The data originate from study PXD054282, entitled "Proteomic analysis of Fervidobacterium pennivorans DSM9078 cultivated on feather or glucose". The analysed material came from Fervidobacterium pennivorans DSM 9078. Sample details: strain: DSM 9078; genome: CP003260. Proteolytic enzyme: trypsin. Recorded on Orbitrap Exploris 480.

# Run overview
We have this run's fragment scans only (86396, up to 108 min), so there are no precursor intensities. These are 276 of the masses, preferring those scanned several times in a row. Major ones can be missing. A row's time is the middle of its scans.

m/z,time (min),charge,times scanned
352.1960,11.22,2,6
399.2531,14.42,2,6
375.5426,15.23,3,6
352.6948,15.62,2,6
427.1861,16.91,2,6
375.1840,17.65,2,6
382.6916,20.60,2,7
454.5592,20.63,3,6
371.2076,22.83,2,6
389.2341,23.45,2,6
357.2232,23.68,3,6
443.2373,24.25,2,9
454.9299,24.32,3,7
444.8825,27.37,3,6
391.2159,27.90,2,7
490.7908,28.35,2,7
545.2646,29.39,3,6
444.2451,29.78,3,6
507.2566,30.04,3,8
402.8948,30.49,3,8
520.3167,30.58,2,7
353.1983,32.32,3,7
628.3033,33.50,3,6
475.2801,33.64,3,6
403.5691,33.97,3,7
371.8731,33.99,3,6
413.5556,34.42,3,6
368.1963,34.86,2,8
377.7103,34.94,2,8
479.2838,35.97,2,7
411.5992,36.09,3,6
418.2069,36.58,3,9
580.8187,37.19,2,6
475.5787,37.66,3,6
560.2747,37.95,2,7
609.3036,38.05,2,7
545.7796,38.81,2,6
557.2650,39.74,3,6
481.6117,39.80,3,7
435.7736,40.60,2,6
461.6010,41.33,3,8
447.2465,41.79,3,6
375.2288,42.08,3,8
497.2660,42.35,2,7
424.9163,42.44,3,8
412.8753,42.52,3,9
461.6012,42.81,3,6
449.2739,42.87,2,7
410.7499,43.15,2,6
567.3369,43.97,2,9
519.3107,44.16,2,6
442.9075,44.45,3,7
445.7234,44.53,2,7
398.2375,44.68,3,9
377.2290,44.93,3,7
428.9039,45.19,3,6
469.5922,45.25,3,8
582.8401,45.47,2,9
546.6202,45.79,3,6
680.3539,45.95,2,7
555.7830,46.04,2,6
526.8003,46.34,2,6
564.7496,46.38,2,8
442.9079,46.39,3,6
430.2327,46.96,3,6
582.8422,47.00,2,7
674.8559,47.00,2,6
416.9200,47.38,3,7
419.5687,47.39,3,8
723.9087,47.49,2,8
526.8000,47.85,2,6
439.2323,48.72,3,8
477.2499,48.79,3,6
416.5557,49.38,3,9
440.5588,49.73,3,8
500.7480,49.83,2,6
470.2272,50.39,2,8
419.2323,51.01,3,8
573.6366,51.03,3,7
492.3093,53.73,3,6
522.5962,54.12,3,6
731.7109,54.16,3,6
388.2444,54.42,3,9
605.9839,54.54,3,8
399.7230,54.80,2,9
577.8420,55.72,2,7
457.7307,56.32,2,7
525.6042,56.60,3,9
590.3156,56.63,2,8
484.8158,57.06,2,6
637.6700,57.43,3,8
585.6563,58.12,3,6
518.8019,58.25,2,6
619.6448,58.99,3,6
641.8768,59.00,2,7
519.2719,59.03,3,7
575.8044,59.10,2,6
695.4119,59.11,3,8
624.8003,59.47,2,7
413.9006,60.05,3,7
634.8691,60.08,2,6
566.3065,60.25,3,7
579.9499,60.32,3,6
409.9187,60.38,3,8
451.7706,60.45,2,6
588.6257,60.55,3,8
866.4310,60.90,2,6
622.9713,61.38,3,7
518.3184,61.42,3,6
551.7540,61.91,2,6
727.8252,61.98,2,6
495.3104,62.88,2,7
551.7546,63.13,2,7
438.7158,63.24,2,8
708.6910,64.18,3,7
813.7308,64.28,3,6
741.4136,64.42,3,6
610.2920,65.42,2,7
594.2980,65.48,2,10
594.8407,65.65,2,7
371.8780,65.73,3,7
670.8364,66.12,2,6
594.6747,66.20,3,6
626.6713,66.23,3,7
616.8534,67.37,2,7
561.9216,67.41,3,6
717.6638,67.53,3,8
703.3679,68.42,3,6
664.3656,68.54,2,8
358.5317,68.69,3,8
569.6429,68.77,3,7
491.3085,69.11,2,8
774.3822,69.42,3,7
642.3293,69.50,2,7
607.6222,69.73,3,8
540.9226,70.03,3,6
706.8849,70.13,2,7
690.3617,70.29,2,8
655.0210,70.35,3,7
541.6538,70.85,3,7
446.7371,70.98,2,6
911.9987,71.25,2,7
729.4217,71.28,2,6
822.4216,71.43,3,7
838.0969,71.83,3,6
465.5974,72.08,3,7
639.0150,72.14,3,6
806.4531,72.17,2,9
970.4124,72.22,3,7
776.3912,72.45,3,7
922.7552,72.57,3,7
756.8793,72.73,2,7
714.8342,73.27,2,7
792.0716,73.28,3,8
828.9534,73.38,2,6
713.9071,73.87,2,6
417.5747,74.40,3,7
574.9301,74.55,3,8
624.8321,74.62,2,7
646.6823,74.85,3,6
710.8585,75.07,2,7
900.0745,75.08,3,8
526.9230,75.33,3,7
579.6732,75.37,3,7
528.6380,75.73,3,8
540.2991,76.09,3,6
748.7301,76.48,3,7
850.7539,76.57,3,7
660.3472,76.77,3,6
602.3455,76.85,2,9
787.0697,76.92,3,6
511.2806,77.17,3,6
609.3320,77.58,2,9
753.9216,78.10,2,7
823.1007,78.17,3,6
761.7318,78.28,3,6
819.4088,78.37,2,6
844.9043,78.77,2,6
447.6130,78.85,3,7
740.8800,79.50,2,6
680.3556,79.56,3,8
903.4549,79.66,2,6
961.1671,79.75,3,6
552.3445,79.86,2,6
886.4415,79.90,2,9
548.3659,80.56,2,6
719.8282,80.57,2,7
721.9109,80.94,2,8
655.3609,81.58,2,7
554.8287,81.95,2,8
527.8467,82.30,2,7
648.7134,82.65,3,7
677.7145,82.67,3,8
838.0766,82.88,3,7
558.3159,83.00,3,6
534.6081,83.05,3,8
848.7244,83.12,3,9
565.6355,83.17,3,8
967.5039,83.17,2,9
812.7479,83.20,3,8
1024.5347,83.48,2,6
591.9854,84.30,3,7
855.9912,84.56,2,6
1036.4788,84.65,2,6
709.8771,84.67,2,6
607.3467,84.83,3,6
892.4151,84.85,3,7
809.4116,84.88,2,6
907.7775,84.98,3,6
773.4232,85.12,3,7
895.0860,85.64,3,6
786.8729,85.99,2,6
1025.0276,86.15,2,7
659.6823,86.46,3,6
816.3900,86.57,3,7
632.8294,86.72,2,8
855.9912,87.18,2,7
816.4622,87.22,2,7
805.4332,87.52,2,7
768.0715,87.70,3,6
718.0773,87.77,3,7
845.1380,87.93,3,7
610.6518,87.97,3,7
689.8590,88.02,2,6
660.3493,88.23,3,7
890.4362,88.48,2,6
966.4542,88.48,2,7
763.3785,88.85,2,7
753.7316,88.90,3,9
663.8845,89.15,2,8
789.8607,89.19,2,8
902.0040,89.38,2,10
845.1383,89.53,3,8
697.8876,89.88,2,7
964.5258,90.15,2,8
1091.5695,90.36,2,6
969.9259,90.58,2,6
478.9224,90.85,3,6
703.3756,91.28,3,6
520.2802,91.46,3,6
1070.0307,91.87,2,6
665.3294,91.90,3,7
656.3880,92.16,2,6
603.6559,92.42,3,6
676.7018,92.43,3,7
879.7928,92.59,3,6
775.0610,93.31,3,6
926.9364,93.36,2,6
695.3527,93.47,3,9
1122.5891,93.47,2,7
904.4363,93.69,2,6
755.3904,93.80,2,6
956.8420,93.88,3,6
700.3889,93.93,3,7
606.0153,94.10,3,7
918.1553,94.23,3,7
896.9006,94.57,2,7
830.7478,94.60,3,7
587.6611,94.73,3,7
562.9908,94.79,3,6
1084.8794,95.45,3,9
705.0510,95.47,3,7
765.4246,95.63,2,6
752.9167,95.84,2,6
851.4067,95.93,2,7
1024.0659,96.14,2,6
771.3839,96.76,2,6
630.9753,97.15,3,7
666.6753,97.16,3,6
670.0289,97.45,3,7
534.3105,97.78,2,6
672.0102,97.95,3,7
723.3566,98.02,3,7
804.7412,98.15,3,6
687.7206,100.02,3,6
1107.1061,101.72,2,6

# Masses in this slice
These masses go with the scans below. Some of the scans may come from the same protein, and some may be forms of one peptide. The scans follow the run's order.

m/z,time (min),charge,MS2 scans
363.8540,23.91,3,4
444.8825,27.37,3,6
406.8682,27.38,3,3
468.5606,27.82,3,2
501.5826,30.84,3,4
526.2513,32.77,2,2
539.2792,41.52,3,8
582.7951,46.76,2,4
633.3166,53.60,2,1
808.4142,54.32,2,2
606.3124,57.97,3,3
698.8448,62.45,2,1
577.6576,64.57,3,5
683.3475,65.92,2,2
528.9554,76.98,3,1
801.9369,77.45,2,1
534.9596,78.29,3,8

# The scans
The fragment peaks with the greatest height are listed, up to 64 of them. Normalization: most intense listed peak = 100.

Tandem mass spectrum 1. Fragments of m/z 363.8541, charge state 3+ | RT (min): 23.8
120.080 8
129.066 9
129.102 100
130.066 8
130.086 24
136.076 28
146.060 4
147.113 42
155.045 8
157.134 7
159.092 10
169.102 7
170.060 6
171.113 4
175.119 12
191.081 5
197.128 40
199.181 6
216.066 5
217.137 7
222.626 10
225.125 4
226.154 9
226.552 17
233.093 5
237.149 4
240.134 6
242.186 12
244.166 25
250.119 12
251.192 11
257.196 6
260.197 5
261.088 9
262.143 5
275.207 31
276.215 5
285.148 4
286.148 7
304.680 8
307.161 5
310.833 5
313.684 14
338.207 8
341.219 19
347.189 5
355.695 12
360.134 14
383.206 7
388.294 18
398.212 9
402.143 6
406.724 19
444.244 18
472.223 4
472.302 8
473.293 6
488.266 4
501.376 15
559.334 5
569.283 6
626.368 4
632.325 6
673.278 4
Best hit: NYWREPPK
Reliability: very high
What each peak is:
129.102 → y1-18
130.086 → y1-17
136.076 → Y immonium
147.113 → y1
159.092 → W immonium
171.113 → y3^2+
226.154 → y2-18
244.166 → y2
250.119 → a2
261.088 → b2-17
304.680 → y5-18^2+
313.684 → y5^2+
341.219 → y3
383.206 → int(REP)
398.212 → y6-17^2+
406.724 → y6^2+
472.223 → b7^2+
569.283 → int(WREP)
626.368 → y5

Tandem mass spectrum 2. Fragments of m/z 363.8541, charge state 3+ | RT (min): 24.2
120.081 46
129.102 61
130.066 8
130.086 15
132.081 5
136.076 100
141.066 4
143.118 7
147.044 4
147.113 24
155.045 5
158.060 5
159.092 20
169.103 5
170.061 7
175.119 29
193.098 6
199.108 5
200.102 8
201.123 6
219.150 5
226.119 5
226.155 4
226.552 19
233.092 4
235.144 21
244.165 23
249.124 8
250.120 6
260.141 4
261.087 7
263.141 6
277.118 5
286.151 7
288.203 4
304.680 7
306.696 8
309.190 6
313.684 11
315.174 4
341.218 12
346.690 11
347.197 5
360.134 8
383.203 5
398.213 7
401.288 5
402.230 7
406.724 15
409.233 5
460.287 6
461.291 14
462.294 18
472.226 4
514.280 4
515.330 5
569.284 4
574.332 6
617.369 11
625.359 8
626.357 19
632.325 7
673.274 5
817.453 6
Same precursor as scan 1 and at about the same time. Recurring here: scan 1's b7^2+, y1, y2, y3, y5, y5^2+ and y6^2+.
Best hit: NYWREPPK
Reliability: very high
What each peak is:
129.102 → y1-18
130.086 → y1-17
136.076 → Y immonium
147.113 → y1
159.092 → W immonium
226.155 → y2-18
244.165 → y2
250.120 → a2
261.087 → b2-17
304.680 → y5-18^2+
313.684 → y5^2+
341.218 → y3
383.203 → int(REP)
398.213 → y6-17^2+
406.724 → y6^2+
472.226 → b7^2+
569.284 → int(WREP)
626.357 → y5

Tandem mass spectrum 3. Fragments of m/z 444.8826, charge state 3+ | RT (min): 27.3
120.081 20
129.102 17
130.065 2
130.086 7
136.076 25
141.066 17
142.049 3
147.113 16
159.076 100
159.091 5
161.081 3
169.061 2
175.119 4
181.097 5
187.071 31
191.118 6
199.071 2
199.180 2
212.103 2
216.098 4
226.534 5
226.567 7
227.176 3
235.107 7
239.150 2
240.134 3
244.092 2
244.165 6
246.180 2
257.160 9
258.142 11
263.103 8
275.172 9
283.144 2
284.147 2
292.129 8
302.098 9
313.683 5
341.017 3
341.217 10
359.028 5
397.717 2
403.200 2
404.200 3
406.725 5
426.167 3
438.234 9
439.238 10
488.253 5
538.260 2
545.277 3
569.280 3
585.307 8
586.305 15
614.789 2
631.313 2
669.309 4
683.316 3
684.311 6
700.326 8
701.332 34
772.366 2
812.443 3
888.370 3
Compared with scan 1, the neutral mass is about 243.09 Da heavier. The peaks in common include scan 1's y1, y2, y3, y5^2+ and y6^2+.
Best hit: NENYWREPPK
Reliability: very high
What each peak is:
129.102 → y1-18
130.086 → y1-17
136.076 → Y immonium
147.113 → y1
159.091 → W immonium
216.098 → a2
244.092 → b2
244.165 → y2
313.683 → y5^2+
341.217 → y3
397.717 → y6-18^2+
406.725 → y6^2+
488.253 → y7^2+
545.277 → y8^2+
812.443 → y6

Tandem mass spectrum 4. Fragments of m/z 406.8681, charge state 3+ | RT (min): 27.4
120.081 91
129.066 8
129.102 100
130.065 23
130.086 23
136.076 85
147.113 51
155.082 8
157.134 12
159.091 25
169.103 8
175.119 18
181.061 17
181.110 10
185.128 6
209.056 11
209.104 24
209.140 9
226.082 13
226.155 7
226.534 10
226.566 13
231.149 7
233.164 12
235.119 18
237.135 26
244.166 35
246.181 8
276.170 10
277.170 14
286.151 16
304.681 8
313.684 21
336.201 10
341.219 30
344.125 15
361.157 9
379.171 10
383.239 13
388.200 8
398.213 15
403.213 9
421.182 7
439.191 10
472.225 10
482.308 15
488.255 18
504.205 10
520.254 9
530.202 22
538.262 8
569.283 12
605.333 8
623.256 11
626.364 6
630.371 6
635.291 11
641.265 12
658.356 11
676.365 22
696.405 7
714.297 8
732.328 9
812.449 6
Compared with scan 3, this peptide measures about 114.04 Da lighter. Recurring here: scan 3's y1, y2, y3, y5^2+, y6 and y7^2+.
Best hit: ENYWREPPK
Reliability: very high
What each peak is:
129.102 → y1-18
130.086 → y1-17
136.076 → Y immonium
147.113 → y1
159.091 → W immonium
226.082 → b2-18
226.155 → y2-18
244.166 → y2
304.681 → y5-18^2+
313.684 → y5^2+
341.219 → y3
398.213 → y6-17^2+
488.255 → y7^2+
569.283 → int(WREP)
626.364 → y5
635.291 → int(YWRE)
812.449 → y6

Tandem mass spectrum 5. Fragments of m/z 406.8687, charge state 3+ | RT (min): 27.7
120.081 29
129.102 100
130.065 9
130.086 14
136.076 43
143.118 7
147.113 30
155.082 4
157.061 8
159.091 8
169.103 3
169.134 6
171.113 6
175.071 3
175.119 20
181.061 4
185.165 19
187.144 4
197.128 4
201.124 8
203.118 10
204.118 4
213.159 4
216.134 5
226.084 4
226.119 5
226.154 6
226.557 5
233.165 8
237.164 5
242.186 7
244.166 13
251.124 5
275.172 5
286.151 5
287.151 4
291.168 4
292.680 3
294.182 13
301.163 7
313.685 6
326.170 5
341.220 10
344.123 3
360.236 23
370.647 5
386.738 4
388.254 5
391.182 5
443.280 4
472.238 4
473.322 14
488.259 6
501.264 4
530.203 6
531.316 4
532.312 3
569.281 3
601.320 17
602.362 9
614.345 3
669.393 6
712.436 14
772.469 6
Same precursor as scan 4 and at about the same time. Shared peaks include that scan's y1, y2, y3, y5^2+ and y7^2+.
Best hit: ENYWREPPK
Reliability: very high
What each peak is:
129.102 → y1-18
130.086 → y1-17
136.076 → Y immonium
147.113 → y1
159.091 → W immonium
171.113 → y3^2+
226.084 → b2-18
226.154 → y2-18
244.166 → y2
313.685 → y5^2+
341.220 → y3
488.259 → y7^2+
569.281 → int(WREP)

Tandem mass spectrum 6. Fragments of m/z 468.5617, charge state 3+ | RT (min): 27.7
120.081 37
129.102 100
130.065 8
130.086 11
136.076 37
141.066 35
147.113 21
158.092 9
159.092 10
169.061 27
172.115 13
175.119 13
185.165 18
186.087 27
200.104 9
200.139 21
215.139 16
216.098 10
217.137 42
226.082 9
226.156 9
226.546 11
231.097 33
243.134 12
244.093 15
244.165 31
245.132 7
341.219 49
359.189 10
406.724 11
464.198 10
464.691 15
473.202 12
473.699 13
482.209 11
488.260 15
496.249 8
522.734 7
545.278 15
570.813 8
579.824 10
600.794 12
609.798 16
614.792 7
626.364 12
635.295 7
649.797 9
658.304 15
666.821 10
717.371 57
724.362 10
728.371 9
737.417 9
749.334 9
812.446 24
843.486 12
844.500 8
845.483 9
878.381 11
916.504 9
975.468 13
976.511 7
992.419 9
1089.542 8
Compared with scan 3, this peptide measures about 71.04 Da heavier. The peaks in common include that scan's y1, y2, y3, y6, y6^2+, y7^2+ and y8^2+.
Best hit: ANENYWREPPK
Reliability: very high
What each peak is:
129.102 → y1-18
130.086 → y1-17
136.076 → Y immonium
147.113 → y1
158.092 → a2
159.092 → W immonium
169.061 → b2-17
186.087 → b2
226.156 → y2-18
244.165 → y2
341.219 → y3
406.724 → y6^2+
488.260 → y7^2+
545.278 → y8^2+
600.794 → y9-18^2+
609.798 → y9^2+
626.364 → y5
635.295 → int(YWRE)
658.304 → y10-17^2+
666.821 → y10^2+
812.446 → y6
1089.542 → y8

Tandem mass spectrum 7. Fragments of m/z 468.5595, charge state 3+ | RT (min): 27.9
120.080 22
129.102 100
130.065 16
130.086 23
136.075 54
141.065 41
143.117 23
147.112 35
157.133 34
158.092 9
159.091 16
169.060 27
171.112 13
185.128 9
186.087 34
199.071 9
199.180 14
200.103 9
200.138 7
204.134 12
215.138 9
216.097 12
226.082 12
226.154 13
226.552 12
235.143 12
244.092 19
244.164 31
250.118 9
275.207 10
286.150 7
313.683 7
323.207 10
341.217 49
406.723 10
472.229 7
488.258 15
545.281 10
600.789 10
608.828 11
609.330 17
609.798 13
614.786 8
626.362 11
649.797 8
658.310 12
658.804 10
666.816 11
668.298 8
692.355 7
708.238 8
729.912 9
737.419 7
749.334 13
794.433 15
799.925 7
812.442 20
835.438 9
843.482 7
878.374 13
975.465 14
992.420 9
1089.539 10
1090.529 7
The same precursor as scan 6 and at about the same time. Recurring here: scan 6's y5, y6, y6^2+, y7^2+, y8, y8^2+, y9^2+ and y10^2+.
Best hit: ANENYWREPPK
Reliability: very high
What each peak is:
129.102 → y1-18
130.086 → y1-17
136.075 → Y immonium
147.112 → y1
158.092 → a2
159.091 → W immonium
169.060 → b2-17
171.112 → y3^2+
186.087 → b2
216.097 → int(NE-28)
226.082 → int(NE-18)
226.154 → y2-18
244.092 → int(NE)
244.164 → y2
286.150 → int(RE)
313.683 → y5^2+
323.207 → y3-18
341.217 → y3
406.723 → y6^2+
472.229 → int(WRE)
488.258 → y7^2+
545.281 → y8^2+
600.789 → y9-18^2+
609.330 → y5-17
609.798 → y9^2+
626.362 → y5
658.310 → y10-17^2+
666.816 → y10^2+
794.433 → y6-18
812.442 → y6
1089.539 → y8

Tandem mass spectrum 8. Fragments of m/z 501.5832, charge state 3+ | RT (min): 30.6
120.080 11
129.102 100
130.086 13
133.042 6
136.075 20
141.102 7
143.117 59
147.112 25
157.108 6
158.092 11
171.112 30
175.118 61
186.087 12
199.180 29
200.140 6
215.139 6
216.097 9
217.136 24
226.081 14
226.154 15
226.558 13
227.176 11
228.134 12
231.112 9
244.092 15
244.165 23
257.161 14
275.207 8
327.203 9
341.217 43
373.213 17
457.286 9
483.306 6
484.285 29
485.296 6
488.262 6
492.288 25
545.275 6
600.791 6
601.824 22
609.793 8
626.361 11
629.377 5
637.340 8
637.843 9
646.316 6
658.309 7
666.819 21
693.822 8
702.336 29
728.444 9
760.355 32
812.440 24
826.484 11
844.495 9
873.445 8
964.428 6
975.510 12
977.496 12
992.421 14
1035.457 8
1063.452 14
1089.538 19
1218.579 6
Relative to scan 6, the neutral mass is about 99.06 Da heavier. The peaks in common include scan 6's y2, y3, y5, y6, y8, y8^2+, y9^2+ and y10^2+.
Best hit: VANENYWREPPK
Reliability: very high
What each peak is:
129.102 → y1-18
130.086 → y1-17
136.075 → Y immonium
143.117 → a2
147.112 → y1
171.112 → b2
226.154 → y2-18
244.165 → y2
257.161 → a3
341.217 → y3
545.275 → y8^2+
600.791 → y9-18^2+
609.793 → y9^2+
626.361 → y5
658.309 → y10-17^2+
666.819 → y10^2+
693.822 → y11-17^2+
702.336 → y11^2+
812.440 → y6
975.510 → y7
1089.538 → y8
1218.579 → y9

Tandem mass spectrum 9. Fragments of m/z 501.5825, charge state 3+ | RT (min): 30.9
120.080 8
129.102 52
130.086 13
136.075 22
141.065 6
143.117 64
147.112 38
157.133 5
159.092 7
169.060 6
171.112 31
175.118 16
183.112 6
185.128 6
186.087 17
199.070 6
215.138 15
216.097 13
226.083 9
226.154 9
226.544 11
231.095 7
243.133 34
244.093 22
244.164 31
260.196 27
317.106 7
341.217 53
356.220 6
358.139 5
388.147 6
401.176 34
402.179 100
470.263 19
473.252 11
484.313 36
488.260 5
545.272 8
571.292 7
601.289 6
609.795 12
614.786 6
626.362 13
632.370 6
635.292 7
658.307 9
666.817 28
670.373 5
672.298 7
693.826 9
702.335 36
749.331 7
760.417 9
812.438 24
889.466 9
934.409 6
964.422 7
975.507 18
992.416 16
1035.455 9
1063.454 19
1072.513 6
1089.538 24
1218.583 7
The same precursor as scan 8 and at about the same time. Recurring here: scan 8's y6, y7, y8, y8^2+, y9, y9^2+, y10^2+ and y11^2+.
Best hit: VANENYWREPPK
Reliability: very high
What each peak is:
129.102 → y1-18
130.086 → y1-17
136.075 → Y immonium
143.117 → a2
147.112 → y1
159.092 → W immonium
171.112 → b2
186.087 → int(AN)
216.097 → int(NE-28)
226.083 → int(NE-18)
226.154 → y2-18
244.093 → int(NE)
244.164 → y2
341.217 → y3
470.263 → y4
545.272 → y8^2+
601.289 → y9-17^2+
609.795 → y9^2+
626.362 → y5
635.292 → int(YWRE)
658.307 → y10-17^2+
666.817 → y10^2+
693.826 → y11-17^2+
702.335 → y11^2+
812.438 → y6
975.507 → y7
1072.513 → y8-17
1089.538 → y8
1218.583 → y9

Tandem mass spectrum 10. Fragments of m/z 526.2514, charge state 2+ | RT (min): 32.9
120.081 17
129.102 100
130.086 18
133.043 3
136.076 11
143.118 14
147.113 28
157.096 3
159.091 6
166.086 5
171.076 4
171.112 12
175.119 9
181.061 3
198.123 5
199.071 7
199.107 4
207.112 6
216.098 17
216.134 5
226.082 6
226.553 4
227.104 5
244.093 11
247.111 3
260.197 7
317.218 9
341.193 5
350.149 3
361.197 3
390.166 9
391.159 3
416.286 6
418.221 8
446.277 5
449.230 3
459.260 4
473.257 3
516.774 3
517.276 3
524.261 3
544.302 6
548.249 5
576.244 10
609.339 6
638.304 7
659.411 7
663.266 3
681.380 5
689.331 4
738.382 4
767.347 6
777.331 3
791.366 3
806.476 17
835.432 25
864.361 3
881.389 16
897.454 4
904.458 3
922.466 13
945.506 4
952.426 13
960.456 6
Against scan 9, this peptide measures about 451.24 Da lighter. The peaks in common include that scan's b2. Shifted by that mass: that scan's y5 to 175.119 (y1 here), y6 to 361.197 (y2 here), y7 to 524.261 (y3 here), y8 to 638.304 (y4 here), y9 to 767.347 (y5 here).
Best hit: VANENYWR
Reliability: very high
What each peak is:
136.076 → Y immonium
143.118 → a2
159.091 → W immonium
171.112 → b2
175.119 → y1
361.197 → y2
524.261 → y3
638.304 → y4
767.347 → y5
864.361 → y6-17
881.389 → y6
952.426 → y7

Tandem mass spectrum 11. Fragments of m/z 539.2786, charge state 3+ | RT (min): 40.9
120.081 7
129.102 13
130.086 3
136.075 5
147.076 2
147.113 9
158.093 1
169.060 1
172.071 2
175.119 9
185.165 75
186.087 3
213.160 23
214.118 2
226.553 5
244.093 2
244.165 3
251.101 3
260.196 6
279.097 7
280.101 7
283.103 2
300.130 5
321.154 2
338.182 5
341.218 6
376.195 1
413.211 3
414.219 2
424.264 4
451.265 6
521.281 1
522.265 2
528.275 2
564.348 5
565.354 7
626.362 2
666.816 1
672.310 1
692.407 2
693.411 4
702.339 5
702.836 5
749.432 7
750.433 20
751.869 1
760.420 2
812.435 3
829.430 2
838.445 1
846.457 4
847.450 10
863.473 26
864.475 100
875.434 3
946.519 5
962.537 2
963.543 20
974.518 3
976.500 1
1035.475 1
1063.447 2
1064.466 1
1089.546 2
Against scan 8, this peptide measures about 113.09 Da heavier. Recurring here: that scan's y1, y2, y3, y5, y6, y8, y10^2+ and y11^2+.
Best hit: LVANENYWREPPK
Reliability: very high
What each peak is:
129.102 → y1-18
130.086 → y1-17
136.075 → Y immonium
147.113 → y1
185.165 → a2
213.160 → b2
244.165 → y2
341.218 → y3
626.362 → y5
666.816 → y10^2+
702.339 → y11^2+
702.836 → y11^2+ isotope
751.869 → y12^2+
812.435 → y6
1089.546 → y8

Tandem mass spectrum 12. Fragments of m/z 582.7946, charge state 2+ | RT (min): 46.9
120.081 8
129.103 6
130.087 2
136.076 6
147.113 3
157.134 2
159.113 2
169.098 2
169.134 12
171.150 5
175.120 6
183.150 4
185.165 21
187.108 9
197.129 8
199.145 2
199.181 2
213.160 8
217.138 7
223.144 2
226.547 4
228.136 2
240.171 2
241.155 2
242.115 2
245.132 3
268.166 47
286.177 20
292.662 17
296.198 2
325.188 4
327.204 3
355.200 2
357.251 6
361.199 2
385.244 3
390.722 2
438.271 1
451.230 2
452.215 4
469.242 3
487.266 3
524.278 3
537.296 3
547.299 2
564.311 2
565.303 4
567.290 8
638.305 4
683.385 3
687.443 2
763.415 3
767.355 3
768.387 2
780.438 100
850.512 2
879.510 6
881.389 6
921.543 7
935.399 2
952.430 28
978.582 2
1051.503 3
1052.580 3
Compared with scan 10, the neutral mass is about 113.09 Da heavier. The peaks in common include scan 10's y1, y2, y4, y5, y6 and y7.
Best hit: LVANENYWR
Reliability: very high
What each peak is:
136.076 → Y immonium
175.120 → y1
185.165 → a2
213.160 → b2
361.199 → y2
638.305 → y4
767.355 → y5
881.389 → y6
935.399 → y7-17
952.430 → y7
1051.503 → y8

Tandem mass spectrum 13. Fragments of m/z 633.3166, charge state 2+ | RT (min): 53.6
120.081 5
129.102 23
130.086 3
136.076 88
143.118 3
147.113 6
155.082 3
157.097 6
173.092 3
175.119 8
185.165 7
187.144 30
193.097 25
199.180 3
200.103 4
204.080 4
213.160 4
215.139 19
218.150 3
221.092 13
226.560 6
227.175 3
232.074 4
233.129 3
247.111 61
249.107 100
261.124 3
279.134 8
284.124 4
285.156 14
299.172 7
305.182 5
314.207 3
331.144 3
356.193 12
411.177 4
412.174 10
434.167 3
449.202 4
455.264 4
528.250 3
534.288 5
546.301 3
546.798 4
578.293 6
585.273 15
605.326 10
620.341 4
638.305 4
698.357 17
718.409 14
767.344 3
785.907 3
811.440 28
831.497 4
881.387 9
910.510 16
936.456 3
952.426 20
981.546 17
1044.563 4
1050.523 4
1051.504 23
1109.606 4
Against scan 12, the neutral mass is about 101.04 Da heavier. Recurring here: scan 12's y1, y4, y5, y6, y7 and y8. Shifted by that mass: that scan's b2 to 314.207 (b3 here).
Best hit: TLVANENYWR
Reliability: high
What each peak is:
136.076 → Y immonium
175.119 → y1
187.144 → a2
215.139 → b2
285.156 → int(VAN)
314.207 → b3
638.305 → y4
767.344 → y5
881.387 → y6
952.426 → y7
1051.504 → y8

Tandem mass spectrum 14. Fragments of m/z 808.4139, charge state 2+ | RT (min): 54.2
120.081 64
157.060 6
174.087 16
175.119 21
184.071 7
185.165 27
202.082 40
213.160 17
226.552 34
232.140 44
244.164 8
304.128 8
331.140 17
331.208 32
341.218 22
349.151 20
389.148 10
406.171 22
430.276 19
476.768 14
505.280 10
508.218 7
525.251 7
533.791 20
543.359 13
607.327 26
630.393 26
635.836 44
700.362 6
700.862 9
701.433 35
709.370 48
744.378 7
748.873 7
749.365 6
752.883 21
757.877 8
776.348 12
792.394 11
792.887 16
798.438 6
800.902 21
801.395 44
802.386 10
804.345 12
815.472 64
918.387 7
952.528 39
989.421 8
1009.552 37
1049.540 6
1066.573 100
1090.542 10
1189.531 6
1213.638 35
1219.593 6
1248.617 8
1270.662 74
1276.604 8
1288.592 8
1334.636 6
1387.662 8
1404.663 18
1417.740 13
Best hit: unassigned

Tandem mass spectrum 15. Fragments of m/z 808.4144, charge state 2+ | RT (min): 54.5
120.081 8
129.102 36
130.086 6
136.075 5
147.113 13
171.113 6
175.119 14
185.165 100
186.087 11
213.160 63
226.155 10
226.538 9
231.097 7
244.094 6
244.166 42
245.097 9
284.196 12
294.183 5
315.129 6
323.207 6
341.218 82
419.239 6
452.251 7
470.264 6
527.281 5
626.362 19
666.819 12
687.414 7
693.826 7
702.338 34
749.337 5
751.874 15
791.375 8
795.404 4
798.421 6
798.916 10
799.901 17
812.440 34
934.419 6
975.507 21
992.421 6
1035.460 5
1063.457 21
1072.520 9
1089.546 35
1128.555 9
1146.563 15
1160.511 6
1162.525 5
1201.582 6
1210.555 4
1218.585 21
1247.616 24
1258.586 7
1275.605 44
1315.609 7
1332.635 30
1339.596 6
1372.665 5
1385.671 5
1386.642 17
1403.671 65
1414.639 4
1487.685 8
Same neutral mass as scan 11, in a different charge state, but 14 min later. Recurring here: scan 11's y2, y3, y5, y6, y8, y10^2+, y11^2+ and y12^2+.
Best hit: LVANENYWREPPK
Reliability: very high
What each peak is:
129.102 → y1-18
130.086 → y1-17
136.075 → Y immonium
147.113 → y1
171.113 → int(VA)
185.165 → a2
186.087 → int(AN)
213.160 → b2
226.155 → y2-18
244.094 → int(NE)
244.166 → y2
284.196 → b3
315.129 → int(ANE)
323.207 → y3-18
341.218 → y3
452.251 → y4-18
470.264 → y4
527.281 → b5
626.362 → y5
666.819 → y10^2+
693.826 → y11-17^2+
702.338 → y11^2+
751.874 → y12^2+
799.901 → p-17^2+
812.440 → y6
975.507 → y7
1072.520 → y8-17
1089.546 → y8
1128.555 → b9-18
1146.563 → b9
1218.585 → y9
1247.616 → a10
1258.586 → b10-17
1275.605 → b10
1315.609 → y10-17
1332.635 → y10
1372.665 → b11
1385.671 → y11-18
1386.642 → y11-17
1403.671 → y11

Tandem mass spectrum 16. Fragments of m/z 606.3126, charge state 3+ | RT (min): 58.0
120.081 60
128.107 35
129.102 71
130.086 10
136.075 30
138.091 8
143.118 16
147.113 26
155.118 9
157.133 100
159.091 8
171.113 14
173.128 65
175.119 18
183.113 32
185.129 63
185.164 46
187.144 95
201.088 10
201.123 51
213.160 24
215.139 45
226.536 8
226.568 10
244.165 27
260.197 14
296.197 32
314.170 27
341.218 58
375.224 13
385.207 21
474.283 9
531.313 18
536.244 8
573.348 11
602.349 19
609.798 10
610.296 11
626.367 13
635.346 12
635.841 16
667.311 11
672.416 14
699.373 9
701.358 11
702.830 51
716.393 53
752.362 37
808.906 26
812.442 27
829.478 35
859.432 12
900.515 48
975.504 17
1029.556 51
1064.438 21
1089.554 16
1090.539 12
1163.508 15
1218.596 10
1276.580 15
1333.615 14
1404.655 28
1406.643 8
Compared with scan 15, the neutral mass is about 201.10 Da heavier. Recurring here: that scan's y1, y2, y3, y5, y6, y7, y8 and y9.
Best hit: VTLVAN(deam)ENYWREPPK
Reliability: very high
What each peak is:
129.102 → y1-18
130.086 → y1-17
136.075 → Y immonium
147.113 → y1
159.091 → W immonium
171.113 → y3^2+
173.128 → a2
183.113 → b2-18
201.123 → b2
244.165 → y2
296.197 → b3-18
341.218 → y3
609.798 → y9^2+
610.296 → y9^2+ isotope
626.367 → y5
667.311 → y10^2+
702.830 → y11^2+
752.362 → y12^2+
808.906 → y13^2+
812.442 → y6
859.432 → y14^2+
975.504 → y7
1089.554 → y8
1218.596 → y9
1333.615 → y10
1404.655 → y11

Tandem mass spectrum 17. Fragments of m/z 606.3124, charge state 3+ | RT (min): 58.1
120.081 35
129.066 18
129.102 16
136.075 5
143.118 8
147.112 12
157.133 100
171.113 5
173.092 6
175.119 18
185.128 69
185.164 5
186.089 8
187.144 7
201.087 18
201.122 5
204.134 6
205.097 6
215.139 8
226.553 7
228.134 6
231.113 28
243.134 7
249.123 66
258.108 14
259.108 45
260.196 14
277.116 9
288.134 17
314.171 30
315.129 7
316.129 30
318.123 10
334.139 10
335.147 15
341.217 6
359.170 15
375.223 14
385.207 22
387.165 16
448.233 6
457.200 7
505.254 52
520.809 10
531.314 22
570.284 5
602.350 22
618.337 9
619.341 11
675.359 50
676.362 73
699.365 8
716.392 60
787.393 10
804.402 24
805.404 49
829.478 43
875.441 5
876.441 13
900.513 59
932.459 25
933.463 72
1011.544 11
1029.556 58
Best hit: no confident match

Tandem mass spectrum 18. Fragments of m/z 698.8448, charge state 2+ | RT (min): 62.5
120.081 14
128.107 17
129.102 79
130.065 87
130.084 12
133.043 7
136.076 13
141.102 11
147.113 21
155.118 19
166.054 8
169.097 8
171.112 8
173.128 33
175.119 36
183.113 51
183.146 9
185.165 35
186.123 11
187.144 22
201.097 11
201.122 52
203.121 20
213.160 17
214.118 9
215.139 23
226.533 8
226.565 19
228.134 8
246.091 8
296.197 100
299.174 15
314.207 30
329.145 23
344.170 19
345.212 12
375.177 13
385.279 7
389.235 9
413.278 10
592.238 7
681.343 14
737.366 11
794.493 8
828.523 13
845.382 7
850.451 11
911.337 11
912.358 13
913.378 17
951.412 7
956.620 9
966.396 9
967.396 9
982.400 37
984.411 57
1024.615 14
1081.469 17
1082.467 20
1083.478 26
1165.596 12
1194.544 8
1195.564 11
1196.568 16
Against scan 16, the neutral mass is about 420.24 Da lighter. The peaks in common include that scan's b2. Moved by the same mass: that scan's y10 to 913.378 (y6 here), y11 to 984.411 (y7 here).
Best hit: VTLVANENYW(diox)R
Reliability: moderate
What each peak is:
136.076 → Y immonium
173.128 → a2
175.119 → y1
183.113 → b2-18
201.122 → b2
296.197 → b3-18
314.207 → b3
375.177 → y2-18
385.279 → a4
413.278 → b4
913.378 → y6
966.396 → y7-18
967.396 → y7-17
984.411 → y7
1083.478 → y8
1196.568 → y9

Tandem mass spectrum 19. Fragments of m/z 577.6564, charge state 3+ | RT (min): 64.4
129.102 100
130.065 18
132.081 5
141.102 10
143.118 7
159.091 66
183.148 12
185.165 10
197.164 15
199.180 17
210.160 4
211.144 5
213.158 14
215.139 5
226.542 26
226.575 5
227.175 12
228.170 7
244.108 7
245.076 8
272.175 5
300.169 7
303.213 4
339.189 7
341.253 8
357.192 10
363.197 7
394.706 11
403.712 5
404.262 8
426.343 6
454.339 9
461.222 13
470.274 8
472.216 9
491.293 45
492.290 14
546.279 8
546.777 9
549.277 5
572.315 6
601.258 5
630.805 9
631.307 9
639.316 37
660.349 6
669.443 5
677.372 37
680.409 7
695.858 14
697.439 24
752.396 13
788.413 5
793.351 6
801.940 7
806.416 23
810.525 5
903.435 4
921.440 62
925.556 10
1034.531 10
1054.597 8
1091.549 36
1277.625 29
Best hit: KVIIWGIDEWSTRK
Reliability: very high
What each peak is:
129.102 → y1-18
159.091 → W immonium
185.165 → int(VI-28)
199.180 → int(II-28)
210.160 → b2-18
211.144 → b2-17
213.158 → int(VI)
227.175 → int(II)
228.170 → b2
244.108 → int(WG)
245.076 → int(DE)
272.175 → int(IW-28)
300.169 → int(IW)
303.213 → y2
339.189 → y5^2+
341.253 → b3
357.192 → int(IWG)
394.706 → y6-18^2+
403.712 → y6^2+
404.262 → y3
426.343 → a4
454.339 → b4
461.222 → y7^2+
470.274 → int(IIWG)
472.216 → int(WGID)
491.293 → y4
546.279 → y9^2+
546.777 → y9^2+ isotope
630.805 → y10-17^2+
631.307 → y10-17^2+ isotope
639.316 → y10^2+
660.349 → y5-17
669.443 → a6
677.372 → y5
680.409 → b6-17
695.858 → y11^2+
697.439 → b6
752.396 → y12^2+
788.413 → y6-18
801.940 → y13^2+
806.416 → y6
810.525 → b7
903.435 → y7-18
921.440 → y7
925.556 → b8
1034.531 → y8
1054.597 → b9
1091.549 → y9
1277.625 → y10

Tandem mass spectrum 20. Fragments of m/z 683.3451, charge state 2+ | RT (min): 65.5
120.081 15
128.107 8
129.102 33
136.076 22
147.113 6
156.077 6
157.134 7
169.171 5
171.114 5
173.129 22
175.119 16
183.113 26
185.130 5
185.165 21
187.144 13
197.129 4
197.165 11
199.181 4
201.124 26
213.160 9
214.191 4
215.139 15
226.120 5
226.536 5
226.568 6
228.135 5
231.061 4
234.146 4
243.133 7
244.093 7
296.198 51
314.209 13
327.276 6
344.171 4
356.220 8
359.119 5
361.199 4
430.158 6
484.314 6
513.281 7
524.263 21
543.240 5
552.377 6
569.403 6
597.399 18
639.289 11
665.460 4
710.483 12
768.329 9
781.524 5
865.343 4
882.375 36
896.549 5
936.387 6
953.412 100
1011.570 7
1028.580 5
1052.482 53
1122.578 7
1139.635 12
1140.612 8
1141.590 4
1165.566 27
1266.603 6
Against scan 16, this peptide measures about 451.24 Da lighter. Shared peaks include that scan's b2. Shifted by that mass: scan 16's y6 to 361.199 (y2 here), y7 to 524.263 (y3 here), y10 to 882.375 (y6 here), y11 to 953.412 (y7 here).
Best hit: VTLVANEN(deam)YWR
Reliability: very high
What each peak is:
136.076 → Y immonium
171.114 → int(VA)
173.129 → a2
175.119 → y1
183.113 → b2-18
185.165 → int(LV-28)
187.144 → int(TL-28)
197.129 → int(TL-18)
201.124 → b2
213.160 → int(LV)
215.139 → int(TL)
244.093 → int(NE)
296.198 → b3-18
314.209 → b3
344.171 → y2-17
359.119 → int(NEN(deam))
361.199 → y2
430.158 → int(ANEN(deam))
484.314 → b5
524.263 → y3
639.289 → y4
768.329 → y5
865.343 → y6-17
882.375 → y6
936.387 → y7-17
953.412 → y7
1052.482 → y8
1165.566 → y9
1266.603 → y10

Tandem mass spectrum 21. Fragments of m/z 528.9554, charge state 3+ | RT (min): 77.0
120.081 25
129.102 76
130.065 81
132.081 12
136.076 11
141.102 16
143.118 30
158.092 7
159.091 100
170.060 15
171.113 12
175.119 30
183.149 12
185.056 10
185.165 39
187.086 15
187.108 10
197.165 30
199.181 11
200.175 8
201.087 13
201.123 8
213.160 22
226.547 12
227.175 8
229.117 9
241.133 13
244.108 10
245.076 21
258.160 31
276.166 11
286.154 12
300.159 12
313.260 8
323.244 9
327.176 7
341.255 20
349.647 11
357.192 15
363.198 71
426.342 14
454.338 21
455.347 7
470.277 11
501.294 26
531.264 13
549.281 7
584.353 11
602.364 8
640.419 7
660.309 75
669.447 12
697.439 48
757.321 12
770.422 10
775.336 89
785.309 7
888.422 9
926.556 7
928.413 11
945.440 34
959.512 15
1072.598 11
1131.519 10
Against scan 19, this peptide measures about 146.10 Da lighter. Recurring here: that scan's b3, b4 and b6. Shifted by that mass: scan 19's y6 to 660.309 (y5 here), y7 to 775.336 (y6 here), y8 to 888.422 (y7 here), y9 to 945.440 (y8 here), y10 to 1131.519 (y9 here).
Best hit: KVIIWGIDE(-h2o)WSTR
Reliability: moderate
What each peak is:
143.118 → int(GI-28)
158.092 → y1-17
159.091 → W immonium
171.113 → int(GI)
175.119 → y1
185.165 → int(VI-28)
199.181 → int(II-28)
200.175 → a2
201.123 → int(ID-28)
213.160 → int(VI)
227.175 → int(II)
229.117 → int(ID)
244.108 → int(WG)
276.166 → y2
313.260 → a3
323.244 → b3-18
341.255 → b3
357.192 → int(IWG)
363.198 → y3
426.342 → a4
454.338 → b4
470.277 → int(IIWG)
531.264 → y4-18
549.281 → y4
640.419 → b5
660.309 → y5
669.447 → a6
697.439 → b6
757.321 → y6-18
775.336 → y6
888.422 → y7
928.413 → y8-17
945.440 → y8
1131.519 → y9

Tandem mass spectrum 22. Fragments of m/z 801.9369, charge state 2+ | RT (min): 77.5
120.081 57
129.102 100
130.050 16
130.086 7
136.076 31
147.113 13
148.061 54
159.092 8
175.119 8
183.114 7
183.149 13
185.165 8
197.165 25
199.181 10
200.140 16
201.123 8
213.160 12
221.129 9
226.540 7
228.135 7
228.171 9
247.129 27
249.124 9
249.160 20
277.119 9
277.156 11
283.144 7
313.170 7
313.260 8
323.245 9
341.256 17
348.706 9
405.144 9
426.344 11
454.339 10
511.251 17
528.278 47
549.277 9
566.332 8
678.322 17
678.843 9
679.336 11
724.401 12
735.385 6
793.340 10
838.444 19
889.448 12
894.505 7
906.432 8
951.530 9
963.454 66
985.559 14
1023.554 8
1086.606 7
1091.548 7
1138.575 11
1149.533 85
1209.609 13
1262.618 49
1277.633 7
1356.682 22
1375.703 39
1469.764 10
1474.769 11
Compared with scan 19, the neutral mass is about 128.09 Da lighter. Recurring here: that scan's b2, b3 and b4. Shifted by that mass: scan 19's y2 to 175.119 (y1 here), y5 to 549.277 (y4 here), y6 to 678.322 (y5 here), y8 to 906.432 (y7 here), y9 to 963.454 (y8 here).
Best hit: KVIIWGIDEWSTR
Reliability: very high
What each peak is:
159.092 → W immonium
175.119 → y1
228.171 → b2
313.260 → a3
323.245 → b3-18
341.256 → b3
426.344 → a4
454.339 → b4
549.277 → y4
678.322 → y5
906.432 → y7
963.454 → y8
1149.533 → y9
1262.618 → y10
1375.703 → y11
1474.769 → y12

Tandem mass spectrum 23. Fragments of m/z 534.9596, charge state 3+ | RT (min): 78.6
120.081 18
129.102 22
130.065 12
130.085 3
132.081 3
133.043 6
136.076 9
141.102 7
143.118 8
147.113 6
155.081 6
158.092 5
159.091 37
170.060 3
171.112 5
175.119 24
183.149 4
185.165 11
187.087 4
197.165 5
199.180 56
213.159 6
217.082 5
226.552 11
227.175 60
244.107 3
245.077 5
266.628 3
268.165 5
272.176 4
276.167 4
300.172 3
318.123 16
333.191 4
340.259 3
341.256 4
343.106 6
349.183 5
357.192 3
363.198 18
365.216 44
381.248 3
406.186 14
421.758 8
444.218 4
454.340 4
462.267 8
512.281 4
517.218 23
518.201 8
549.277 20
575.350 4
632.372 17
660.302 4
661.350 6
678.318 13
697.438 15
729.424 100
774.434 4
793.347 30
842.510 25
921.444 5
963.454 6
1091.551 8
The same neutral mass as scan 22, at another charge. The peaks in common include scan 22's b3, b4, y1, y4, y5 and y8.
Best hit: KVIIWGIDEWSTR
Reliability: very high
What each peak is:
158.092 → y1-17
159.091 → W immonium
175.119 → y1
266.628 → y4-17^2+
276.167 → y2
341.256 → b3
357.192 → int(IWG)
363.198 → y3
454.340 → b4
549.277 → y4
660.302 → y5-18
678.318 → y5
697.438 → b6
793.347 → y6
963.454 → y8

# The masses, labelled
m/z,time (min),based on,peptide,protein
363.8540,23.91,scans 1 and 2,NYWREPPK,"ABC-type dipeptide transport system, periplasmic component (H9UBI5)"
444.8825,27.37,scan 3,NENYWREPPK,"ABC-type dipeptide transport system, periplasmic component (H9UBI5)"
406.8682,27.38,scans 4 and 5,ENYWREPPK,"ABC-type dipeptide transport system, periplasmic component (H9UBI5)"
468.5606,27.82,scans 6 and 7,ANENYWREPPK,"ABC-type dipeptide transport system, periplasmic component (H9UBI5)"
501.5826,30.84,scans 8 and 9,VANENYWREPPK,"ABC-type dipeptide transport system, periplasmic component (H9UBI5)"
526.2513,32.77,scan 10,VANENYWR,"ABC-type dipeptide transport system, periplasmic component (H9UBI5)"
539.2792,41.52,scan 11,LVANENYWREPPK,"ABC-type dipeptide transport system, periplasmic component (H9UBI5)"
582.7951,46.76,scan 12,LVANENYWR,"ABC-type dipeptide transport system, periplasmic component (H9UBI5)"
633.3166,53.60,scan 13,TLVANENYWR,"ABC-type dipeptide transport system, periplasmic component (H9UBI5)"
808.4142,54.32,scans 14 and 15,LVANENYWREPPK,"ABC-type dipeptide transport system, periplasmic component (H9UBI5)"
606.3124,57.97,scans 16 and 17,VTLVAN(deam)ENYWREPPK,"ABC-type dipeptide transport system, periplasmic component (H9UBI5)"
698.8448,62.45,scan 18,VTLVANENYW(diox)R (uncertain),"ABC-type dipeptide transport system, periplasmic component (H9UBI5), if the peptide is right"
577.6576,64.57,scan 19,KVIIWGIDEWSTRK,"ABC-type dipeptide transport system, periplasmic component (H9UBI5)"
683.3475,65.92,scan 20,VTLVANEN(deam)YWR,"ABC-type dipeptide transport system, periplasmic component (H9UBI5)"
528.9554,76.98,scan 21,KVIIWGIDE(-h2o)WSTR (uncertain),"ABC-type dipeptide transport system, periplasmic component (H9UBI5), if the peptide is right"
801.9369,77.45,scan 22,KVIIWGIDEWSTR,"ABC-type dipeptide transport system, periplasmic component (H9UBI5)"
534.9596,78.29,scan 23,KVIIWGIDEWSTR,"ABC-type dipeptide transport system, periplasmic component (H9UBI5)"

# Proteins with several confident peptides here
- Scans 1, 2, 3, 4, 5, 6, 7, 8, 9, 10, 11, 12, 13, 15, 16, 19, 20, 22 and 23: 13 peptides of ABC-type dipeptide transport system, periplasmic component (Ferpe_0761, H9UBI5). These scans cover residues 269-283 and 286-299 of its 615 residues. Scans 18 and 21 may belong here too.